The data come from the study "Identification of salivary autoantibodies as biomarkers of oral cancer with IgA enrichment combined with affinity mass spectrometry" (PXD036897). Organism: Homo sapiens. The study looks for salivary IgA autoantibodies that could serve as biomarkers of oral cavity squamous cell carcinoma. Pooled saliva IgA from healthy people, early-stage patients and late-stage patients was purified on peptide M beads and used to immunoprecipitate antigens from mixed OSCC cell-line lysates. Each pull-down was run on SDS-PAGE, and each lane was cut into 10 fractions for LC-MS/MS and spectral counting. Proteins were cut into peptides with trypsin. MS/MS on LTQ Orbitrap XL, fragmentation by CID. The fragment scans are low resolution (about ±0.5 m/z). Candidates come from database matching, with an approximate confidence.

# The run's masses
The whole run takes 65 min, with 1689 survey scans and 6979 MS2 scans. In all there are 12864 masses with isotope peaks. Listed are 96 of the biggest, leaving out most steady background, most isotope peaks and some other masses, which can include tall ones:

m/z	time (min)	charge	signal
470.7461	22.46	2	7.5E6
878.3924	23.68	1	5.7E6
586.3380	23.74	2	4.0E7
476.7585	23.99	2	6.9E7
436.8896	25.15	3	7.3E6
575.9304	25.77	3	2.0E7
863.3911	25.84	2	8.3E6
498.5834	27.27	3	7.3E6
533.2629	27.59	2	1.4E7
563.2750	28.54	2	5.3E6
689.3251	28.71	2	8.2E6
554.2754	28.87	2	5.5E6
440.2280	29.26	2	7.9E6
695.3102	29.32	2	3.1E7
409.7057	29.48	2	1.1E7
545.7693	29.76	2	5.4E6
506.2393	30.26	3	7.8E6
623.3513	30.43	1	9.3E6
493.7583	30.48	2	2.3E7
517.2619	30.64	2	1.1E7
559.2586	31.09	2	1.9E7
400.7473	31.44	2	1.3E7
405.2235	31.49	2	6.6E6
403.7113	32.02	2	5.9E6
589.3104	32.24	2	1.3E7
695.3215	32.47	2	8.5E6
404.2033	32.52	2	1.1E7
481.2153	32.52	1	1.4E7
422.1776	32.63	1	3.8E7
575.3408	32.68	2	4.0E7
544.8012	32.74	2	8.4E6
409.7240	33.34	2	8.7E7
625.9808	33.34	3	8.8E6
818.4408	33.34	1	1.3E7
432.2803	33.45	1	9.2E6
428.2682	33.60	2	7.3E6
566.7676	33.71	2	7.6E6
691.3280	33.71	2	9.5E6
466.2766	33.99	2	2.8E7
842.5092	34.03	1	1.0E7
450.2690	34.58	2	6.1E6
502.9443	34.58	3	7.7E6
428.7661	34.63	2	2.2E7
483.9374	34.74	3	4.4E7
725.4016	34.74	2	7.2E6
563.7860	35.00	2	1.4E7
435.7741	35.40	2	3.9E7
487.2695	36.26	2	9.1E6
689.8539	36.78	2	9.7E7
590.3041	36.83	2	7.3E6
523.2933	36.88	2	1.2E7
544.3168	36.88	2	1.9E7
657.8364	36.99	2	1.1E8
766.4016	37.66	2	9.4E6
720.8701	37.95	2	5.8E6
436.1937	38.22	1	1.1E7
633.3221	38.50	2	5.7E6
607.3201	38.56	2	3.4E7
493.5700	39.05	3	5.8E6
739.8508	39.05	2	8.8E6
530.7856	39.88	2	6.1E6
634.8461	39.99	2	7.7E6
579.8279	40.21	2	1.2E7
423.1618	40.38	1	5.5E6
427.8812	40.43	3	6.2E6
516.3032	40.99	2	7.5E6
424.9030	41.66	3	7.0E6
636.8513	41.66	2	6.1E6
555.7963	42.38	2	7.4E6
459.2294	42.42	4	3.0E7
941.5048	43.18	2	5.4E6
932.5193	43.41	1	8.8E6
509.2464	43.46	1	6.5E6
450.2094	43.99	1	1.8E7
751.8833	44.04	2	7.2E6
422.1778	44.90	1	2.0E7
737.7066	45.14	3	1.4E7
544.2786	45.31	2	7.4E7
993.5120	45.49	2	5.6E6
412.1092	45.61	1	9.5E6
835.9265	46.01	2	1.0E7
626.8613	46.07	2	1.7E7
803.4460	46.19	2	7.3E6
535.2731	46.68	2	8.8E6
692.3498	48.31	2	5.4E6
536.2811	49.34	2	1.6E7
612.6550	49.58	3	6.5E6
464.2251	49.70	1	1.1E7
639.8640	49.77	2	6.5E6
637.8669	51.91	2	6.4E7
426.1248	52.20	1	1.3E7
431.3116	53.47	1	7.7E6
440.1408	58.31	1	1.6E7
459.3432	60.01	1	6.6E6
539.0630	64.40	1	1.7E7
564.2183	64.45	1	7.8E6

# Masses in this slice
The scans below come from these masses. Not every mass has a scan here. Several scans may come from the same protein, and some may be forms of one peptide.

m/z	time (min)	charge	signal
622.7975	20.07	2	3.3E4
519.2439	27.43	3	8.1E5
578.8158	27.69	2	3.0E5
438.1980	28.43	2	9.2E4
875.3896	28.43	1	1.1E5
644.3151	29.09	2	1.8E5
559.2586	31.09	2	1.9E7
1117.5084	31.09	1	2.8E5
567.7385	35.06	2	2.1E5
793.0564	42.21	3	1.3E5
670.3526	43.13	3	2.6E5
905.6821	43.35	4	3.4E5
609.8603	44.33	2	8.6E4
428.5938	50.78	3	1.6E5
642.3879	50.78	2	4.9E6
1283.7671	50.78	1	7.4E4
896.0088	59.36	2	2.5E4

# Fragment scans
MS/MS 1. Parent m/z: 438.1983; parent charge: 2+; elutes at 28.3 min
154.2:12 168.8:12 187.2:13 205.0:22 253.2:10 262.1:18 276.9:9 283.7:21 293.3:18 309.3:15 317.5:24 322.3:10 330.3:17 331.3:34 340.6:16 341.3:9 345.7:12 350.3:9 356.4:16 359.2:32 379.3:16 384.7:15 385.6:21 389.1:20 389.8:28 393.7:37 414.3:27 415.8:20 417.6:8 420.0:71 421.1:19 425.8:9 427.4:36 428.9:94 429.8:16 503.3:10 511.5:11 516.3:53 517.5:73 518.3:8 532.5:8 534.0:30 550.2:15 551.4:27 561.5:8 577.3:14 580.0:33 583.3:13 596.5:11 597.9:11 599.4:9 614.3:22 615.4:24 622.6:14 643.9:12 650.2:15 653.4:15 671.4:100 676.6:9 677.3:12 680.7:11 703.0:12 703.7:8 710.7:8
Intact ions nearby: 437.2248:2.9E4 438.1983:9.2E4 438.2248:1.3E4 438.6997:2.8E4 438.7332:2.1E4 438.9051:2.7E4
Fragment annotation: 205.0: y2, 262.1: b2, 331.3: a3, 341.3: b3-H2O, 359.2: b3, 420.0: y4, 421.1: y4 13C, 428.9: parent-H2O++, 517.5: y5, 518.3: y5 13C, 614.3: y6, 653.4: b6-H2O, 671.4: b6
Interpretation: NFPPSQDA [fairly high, 90%]

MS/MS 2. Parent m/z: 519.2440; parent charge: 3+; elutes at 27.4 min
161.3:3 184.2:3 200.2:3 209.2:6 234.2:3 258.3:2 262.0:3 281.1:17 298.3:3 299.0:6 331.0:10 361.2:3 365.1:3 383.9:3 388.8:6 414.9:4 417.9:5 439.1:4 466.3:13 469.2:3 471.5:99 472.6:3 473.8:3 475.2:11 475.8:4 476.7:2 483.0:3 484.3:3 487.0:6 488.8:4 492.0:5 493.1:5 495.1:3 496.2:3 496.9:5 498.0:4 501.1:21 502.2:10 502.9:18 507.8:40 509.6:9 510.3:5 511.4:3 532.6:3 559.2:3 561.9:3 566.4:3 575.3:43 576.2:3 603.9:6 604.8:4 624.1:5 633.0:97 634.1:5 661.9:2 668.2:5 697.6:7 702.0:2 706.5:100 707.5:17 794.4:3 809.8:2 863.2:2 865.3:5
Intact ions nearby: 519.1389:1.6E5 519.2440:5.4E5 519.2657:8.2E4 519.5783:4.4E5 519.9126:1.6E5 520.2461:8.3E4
Fragment annotation: 331.0: y5++, 466.3: y7-H2O++, 471.5: y11+++, 475.2: y7++, 575.3: y9++, 633.0: y10++, 706.5: y11++
Interpretation: GSFDISC[+71.0371]DKDNKR [medium, 70%]

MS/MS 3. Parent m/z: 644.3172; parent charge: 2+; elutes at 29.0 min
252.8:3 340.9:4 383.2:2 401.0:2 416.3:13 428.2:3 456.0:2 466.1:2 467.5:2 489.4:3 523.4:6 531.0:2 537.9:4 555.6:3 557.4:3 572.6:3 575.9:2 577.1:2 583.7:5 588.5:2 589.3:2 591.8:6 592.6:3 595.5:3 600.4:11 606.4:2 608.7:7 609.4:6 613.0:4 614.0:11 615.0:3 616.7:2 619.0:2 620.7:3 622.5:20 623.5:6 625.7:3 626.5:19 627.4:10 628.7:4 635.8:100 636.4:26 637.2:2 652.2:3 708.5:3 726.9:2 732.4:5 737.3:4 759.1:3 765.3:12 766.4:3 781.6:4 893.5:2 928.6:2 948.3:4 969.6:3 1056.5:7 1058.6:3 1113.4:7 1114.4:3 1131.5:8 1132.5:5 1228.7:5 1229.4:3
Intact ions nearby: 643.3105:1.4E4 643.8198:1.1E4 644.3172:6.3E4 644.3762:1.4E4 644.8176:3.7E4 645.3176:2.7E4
Fragment annotation: 635.8: parent-H2O++, 636.4: y5, 765.3: b6, 766.4: b6 13C, 893.5: y7-H2O, 1056.5: b8, 1131.5: y9, 1132.5: y9 13C
Interpretation: RYGTC[+71.0371]IYQGR [medium, 70%]

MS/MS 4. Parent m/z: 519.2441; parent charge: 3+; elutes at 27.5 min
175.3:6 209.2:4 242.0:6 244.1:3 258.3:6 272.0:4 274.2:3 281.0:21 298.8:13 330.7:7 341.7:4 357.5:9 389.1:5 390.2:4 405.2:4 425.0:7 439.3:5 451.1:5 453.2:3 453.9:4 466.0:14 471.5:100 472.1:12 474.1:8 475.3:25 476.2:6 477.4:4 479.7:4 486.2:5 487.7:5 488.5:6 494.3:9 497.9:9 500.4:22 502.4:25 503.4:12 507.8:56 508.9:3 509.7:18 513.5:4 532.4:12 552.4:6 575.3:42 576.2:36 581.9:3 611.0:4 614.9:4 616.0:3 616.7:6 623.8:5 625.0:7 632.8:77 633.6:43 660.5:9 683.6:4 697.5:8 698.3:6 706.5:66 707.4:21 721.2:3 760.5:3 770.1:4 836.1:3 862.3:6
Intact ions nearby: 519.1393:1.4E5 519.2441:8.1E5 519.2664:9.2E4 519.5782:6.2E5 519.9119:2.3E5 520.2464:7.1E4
Fragment annotation: 389.1: b4-H2O, 471.5: y11+++, 475.3: y7++, 500.4: y12+++, 509.7: y8-H2O++, 532.4: y4, 575.3: y9++, 632.8: y10++, 660.5: y5, 697.5: y11-H2O++, 706.5: y11++
Interpretation: GSFDISC[+71.0371]DKDNKR [medium, 75%]

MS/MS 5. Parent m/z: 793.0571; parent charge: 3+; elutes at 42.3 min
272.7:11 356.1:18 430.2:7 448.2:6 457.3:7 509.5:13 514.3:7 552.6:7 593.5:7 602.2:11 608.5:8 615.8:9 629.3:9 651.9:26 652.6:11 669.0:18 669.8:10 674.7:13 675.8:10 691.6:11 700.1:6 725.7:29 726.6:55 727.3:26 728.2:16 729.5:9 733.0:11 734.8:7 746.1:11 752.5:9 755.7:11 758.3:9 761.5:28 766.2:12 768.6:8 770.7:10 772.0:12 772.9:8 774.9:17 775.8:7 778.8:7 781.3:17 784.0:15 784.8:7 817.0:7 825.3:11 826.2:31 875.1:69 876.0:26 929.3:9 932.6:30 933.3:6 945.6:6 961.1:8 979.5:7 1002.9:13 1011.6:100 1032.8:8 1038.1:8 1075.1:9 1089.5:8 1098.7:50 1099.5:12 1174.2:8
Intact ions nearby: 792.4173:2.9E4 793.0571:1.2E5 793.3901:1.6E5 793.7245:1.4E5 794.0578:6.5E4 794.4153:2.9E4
Fragment annotation: 356.1: y2, 457.3: y3, 509.5: b10++, 514.3: y4, 593.5: b12-H2O++, 602.2: b12++, 629.3: y5, 651.9: b13++, 733.0: b21+++, 825.3: b16++, 875.1: b17++, 932.6: b18++, 961.1: b19++, 1011.6: b20++, 1089.5: b21-H2O++, 1098.7: b21++
Interpretation: LAGKPTHVNVSVVM[+15.9949]AEVDGTC[+71.0371]Y [fairly high, 90%]

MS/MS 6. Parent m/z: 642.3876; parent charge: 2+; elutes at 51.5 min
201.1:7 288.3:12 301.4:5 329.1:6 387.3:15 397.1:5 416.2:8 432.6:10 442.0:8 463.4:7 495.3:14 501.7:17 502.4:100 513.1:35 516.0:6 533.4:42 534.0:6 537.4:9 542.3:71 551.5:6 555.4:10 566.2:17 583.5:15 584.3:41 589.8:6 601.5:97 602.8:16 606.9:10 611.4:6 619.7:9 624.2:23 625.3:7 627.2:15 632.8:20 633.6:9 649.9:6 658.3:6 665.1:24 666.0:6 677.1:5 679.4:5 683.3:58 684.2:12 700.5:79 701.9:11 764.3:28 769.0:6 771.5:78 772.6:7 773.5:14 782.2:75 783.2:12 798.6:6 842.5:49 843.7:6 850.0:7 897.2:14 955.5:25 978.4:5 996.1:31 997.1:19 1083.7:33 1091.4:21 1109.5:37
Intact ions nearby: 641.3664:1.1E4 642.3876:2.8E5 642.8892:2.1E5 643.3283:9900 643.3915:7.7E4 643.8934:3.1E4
Fragment annotation: 201.1: b2, 288.3: y2, 329.1: b3, 387.3: y3, 495.3: b5-H2O, 502.4: y4, 513.1: b5, 542.3: y10++, 566.2: b6-H2O, 584.3: b6, 601.5: y5, 683.3: b7, 684.2: b7 13C, 700.5: y6, 771.5: y7, 772.6: y7 13C, 782.2: b8, 783.2: b8 13C, 842.5: y8, 843.7: y8 13C, 897.2: b9, 955.5: y9, 978.4: b10-H2O, 1083.7: y10, 1109.5: b11
Interpretation: TVQIAAVVDVIR [high, 99%]

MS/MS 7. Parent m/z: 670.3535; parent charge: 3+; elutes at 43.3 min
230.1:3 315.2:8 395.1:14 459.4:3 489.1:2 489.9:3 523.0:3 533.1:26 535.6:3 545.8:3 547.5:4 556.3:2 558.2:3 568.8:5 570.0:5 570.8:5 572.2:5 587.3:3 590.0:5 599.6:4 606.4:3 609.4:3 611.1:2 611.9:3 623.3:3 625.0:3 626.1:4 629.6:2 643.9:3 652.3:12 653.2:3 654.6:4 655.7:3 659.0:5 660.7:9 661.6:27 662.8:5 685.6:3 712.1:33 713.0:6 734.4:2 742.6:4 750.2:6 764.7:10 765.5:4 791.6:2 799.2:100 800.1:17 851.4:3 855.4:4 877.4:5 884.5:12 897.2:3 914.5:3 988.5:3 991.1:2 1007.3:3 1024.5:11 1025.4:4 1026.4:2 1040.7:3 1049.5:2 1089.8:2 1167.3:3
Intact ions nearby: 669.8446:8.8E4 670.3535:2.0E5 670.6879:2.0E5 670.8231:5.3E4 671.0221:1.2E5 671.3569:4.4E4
Fragment annotation: none made
Interpretation: unknown

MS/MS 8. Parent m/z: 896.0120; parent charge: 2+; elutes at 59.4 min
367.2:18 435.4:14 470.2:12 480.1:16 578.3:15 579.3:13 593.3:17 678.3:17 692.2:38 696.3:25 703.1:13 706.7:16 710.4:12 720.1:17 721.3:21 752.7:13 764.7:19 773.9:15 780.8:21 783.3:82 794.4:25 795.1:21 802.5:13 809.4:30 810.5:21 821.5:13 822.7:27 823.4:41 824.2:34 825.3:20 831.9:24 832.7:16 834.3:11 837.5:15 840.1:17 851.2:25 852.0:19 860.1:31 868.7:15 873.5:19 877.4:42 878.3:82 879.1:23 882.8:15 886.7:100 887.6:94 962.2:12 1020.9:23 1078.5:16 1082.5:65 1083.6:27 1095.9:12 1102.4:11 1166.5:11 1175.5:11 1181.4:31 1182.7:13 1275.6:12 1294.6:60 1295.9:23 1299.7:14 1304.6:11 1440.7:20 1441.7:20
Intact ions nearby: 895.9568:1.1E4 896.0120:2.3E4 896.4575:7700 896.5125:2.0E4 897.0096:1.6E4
Fragment annotation: 470.2: y4-H2O, 593.3: b6-NH3, 678.3: y6-H2O, 696.3: y6, 783.3: y14++, 809.4: y7, 823.4: b15++, 886.7: parent-H2O++, 1078.5: b10-NH3, 1082.5: y9, 1083.6: y9 13C, 1166.5: b11, 1294.6: y11, 1440.7: b13, 1441.7: b13 13C
Interpretation: LLGNVLVC[+71.0371]VLAHHFGK [medium, 70%]

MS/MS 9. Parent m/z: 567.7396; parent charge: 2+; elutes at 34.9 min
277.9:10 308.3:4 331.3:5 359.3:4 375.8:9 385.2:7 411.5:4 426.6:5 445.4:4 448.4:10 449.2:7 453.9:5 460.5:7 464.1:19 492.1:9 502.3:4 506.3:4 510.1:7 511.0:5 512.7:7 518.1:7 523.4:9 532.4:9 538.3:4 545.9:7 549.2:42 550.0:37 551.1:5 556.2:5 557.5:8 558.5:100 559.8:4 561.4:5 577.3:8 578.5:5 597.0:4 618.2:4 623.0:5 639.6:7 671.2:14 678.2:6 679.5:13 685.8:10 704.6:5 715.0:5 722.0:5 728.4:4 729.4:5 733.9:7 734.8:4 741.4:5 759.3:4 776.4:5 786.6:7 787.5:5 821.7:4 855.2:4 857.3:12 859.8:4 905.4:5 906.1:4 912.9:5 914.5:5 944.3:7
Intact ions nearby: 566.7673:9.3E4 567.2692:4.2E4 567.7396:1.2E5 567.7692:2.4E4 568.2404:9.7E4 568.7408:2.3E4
Relative to scan 1, the neutral mass is about 259.08 Da heavier. Shared peaks include scan 1's b6. Shifted by that mass: that scan's y2 to 464.1 (y5 here), y5 to 776.4 (y8 here).
Fragment annotation: 277.9: y3, 464.1: y5, 558.5: parent-H2O++, 671.2: b6, 776.4: y8, 857.3: b8, 944.3: b9
Interpretation: NFPPSQDASGD [fairly high, 95%]

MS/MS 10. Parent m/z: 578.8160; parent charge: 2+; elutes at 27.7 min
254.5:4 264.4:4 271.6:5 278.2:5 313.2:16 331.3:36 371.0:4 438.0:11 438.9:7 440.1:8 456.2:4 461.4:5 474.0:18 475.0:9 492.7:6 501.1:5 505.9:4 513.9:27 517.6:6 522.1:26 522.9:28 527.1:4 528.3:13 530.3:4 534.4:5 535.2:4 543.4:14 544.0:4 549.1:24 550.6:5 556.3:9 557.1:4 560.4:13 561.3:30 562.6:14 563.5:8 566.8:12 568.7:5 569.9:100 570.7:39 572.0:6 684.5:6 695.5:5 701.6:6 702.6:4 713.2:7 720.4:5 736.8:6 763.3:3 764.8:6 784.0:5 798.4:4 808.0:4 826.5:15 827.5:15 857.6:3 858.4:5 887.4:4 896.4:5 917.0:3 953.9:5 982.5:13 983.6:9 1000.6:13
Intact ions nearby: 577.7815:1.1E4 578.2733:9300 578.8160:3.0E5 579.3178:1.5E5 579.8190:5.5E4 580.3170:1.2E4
Fragment annotation: 313.2: y2-H2O, 331.3: y2, 456.2: b4, 474.0: y8++, 569.9: parent-H2O++, 701.6: y6, 826.5: b8, 858.4: y7-NH3, 982.5: b9, 983.6: b9 13C
Interpretation: IPAC[+71.0371]IAGERR [medium, 75%]

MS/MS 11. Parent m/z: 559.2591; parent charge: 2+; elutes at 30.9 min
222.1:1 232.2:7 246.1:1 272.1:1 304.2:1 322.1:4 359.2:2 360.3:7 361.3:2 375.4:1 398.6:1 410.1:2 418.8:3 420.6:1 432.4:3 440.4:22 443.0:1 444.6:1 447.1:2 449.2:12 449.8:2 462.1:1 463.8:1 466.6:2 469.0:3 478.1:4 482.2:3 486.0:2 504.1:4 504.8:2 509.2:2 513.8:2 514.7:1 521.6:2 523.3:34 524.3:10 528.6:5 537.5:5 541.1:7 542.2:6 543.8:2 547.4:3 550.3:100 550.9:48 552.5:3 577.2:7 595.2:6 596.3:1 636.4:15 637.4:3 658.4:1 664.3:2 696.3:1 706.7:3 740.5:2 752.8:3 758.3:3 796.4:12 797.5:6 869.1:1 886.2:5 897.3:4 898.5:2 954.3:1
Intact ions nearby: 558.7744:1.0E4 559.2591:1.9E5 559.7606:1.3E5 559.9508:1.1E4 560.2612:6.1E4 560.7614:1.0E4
Fragment annotation: 232.2: y2, 322.1: b3, 360.3: y3, 361.3: y3 13C, 440.4: y7-H2O++, 449.2: y7++, 482.2: b4, 523.3: y4, 524.3: y4 13C, 550.3: parent-H2O++, 577.2: b5-H2O, 595.2: b5, 596.3: b5 13C, 636.4: y5, 637.4: y5 13C, 758.3: b6, 796.4: y6, 797.5: y6 13C, 886.2: b7, 897.3: y7
Interpretation: YGTC[+57.0215]IYQGR [high, 99%]

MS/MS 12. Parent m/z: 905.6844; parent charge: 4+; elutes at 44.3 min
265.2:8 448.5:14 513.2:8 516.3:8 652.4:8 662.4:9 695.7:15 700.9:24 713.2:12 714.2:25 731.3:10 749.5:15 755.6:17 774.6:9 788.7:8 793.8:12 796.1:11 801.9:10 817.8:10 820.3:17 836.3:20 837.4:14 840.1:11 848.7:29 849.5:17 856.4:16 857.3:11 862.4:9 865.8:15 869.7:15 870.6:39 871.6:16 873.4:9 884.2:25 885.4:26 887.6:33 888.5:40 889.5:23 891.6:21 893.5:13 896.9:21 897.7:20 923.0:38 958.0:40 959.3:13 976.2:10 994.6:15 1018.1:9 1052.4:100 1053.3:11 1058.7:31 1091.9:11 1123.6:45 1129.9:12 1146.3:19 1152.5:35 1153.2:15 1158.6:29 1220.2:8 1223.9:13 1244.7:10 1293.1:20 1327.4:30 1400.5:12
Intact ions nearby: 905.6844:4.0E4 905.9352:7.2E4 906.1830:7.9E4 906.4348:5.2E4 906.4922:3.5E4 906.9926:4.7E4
Fragment annotation: none made
Interpretation: no reliable match

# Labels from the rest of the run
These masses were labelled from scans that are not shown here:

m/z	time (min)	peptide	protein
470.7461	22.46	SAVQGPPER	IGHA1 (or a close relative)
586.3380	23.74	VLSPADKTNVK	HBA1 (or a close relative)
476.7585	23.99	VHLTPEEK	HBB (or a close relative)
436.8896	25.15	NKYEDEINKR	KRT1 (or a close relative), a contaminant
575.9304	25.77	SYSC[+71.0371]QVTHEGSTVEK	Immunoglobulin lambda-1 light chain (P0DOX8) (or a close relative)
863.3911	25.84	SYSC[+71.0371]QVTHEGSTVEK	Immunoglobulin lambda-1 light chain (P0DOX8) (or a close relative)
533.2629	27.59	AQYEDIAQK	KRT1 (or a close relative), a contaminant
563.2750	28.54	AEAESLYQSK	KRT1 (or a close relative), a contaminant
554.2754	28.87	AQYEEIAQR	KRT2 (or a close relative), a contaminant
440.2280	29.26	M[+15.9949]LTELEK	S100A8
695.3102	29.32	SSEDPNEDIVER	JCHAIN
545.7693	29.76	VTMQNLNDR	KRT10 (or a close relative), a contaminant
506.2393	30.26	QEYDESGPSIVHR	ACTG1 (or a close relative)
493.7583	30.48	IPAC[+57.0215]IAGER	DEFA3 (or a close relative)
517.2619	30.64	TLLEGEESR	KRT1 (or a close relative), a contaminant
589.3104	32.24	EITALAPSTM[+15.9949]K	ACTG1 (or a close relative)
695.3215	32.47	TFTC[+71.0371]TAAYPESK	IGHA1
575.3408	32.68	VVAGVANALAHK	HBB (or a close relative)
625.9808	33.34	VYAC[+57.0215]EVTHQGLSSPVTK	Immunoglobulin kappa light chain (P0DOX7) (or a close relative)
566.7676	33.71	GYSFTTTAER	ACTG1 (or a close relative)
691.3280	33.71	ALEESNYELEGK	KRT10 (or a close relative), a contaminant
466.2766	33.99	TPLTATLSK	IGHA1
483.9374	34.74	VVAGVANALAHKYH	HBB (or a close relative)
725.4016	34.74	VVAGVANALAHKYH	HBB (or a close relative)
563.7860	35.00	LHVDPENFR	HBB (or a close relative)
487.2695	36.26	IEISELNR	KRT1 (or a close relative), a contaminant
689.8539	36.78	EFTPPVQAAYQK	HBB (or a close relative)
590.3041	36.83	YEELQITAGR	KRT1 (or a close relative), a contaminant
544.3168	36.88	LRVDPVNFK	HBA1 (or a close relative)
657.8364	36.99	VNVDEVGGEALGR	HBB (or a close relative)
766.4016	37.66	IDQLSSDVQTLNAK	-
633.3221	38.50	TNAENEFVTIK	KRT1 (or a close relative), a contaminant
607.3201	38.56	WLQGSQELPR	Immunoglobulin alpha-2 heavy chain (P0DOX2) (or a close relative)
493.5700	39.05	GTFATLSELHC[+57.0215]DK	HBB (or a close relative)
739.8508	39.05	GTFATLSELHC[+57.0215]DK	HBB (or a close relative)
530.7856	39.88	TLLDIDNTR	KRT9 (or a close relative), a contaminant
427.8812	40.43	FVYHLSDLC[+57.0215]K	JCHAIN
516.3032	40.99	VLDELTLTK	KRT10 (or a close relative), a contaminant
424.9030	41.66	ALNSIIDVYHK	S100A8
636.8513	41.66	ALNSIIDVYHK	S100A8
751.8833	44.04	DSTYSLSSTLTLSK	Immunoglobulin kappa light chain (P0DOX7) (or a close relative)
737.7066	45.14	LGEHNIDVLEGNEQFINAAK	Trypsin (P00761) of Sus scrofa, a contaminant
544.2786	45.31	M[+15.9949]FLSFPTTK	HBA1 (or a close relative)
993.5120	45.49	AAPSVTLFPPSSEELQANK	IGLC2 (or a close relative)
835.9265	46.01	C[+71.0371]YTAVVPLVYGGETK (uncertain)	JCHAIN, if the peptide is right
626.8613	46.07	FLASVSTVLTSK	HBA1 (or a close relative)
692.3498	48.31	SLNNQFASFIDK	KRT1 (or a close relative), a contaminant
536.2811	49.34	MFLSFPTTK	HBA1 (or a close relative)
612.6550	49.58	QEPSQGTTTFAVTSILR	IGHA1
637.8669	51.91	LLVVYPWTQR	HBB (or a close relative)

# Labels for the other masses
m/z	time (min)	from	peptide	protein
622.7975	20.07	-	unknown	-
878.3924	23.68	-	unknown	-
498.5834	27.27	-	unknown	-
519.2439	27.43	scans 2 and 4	GSFDISC[+71.0371]DKDNKR (uncertain)	CAMP, if the peptide is right
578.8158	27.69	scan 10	IPAC[+71.0371]IAGERR (uncertain)	DEFA3 (or a close relative), if the peptide is right
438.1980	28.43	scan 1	NFPPSQDA	Immunoglobulin alpha-2 heavy chain (P0DOX2) (or a close relative)
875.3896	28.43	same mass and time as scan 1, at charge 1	NFPPSQDA	Immunoglobulin alpha-2 heavy chain (P0DOX2) (or a close relative)
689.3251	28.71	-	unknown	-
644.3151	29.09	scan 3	RYGTC[+71.0371]IYQGR (uncertain)	DEFA3 (or a close relative), if the peptide is right
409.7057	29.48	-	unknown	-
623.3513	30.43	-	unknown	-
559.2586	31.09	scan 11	YGTC[+57.0215]IYQGR	DEFA3 (or a close relative)
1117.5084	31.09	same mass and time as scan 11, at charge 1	YGTC[+57.0215]IYQGR	DEFA3 (or a close relative)
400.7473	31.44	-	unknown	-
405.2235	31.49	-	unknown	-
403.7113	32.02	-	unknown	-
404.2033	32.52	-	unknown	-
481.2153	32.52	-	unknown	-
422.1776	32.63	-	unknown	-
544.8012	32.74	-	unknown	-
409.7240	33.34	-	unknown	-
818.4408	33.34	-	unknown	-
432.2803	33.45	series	probably a PEG-type polymer or detergent, in a series with steps of C2H4O	-
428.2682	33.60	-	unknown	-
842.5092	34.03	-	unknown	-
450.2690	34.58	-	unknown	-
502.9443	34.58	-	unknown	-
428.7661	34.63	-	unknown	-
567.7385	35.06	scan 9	NFPPSQDASGD	Immunoglobulin alpha-2 heavy chain (P0DOX2) (or a close relative)
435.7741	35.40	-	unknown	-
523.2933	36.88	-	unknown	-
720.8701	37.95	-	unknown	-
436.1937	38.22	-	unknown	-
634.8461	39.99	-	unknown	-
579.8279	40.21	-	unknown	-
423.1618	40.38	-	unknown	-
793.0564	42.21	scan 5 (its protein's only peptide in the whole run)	LAGKPTHVNVSVVM[+15.9949]AEVDGTC[+71.0371]Y	IGHA1 (rests on one peptide)
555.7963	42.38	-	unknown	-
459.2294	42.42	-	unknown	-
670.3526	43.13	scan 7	unknown	-
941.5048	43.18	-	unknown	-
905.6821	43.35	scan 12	unknown	-
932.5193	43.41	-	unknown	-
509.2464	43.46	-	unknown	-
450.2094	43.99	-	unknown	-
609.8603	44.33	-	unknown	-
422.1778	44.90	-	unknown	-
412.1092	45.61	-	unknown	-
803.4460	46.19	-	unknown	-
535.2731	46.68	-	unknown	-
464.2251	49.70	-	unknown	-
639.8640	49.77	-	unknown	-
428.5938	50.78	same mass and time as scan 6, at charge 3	TVQIAAVVDVIR	PIP
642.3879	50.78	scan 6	TVQIAAVVDVIR	PIP
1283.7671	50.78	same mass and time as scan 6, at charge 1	TVQIAAVVDVIR	PIP
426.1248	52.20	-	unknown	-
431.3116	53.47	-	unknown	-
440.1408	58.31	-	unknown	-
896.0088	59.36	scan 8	LLGNVLVC[+71.0371]VLAHHFGK (uncertain)	HBB (or a close relative), if the peptide is right
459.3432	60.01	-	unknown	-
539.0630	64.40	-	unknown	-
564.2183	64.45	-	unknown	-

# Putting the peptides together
- Scans 1 and 9: 2 peptides of Immunoglobulin alpha-2 heavy chain (P0DOX2). These scans cover residues 167-177 of its 455 residues. Each could also come from a close relative.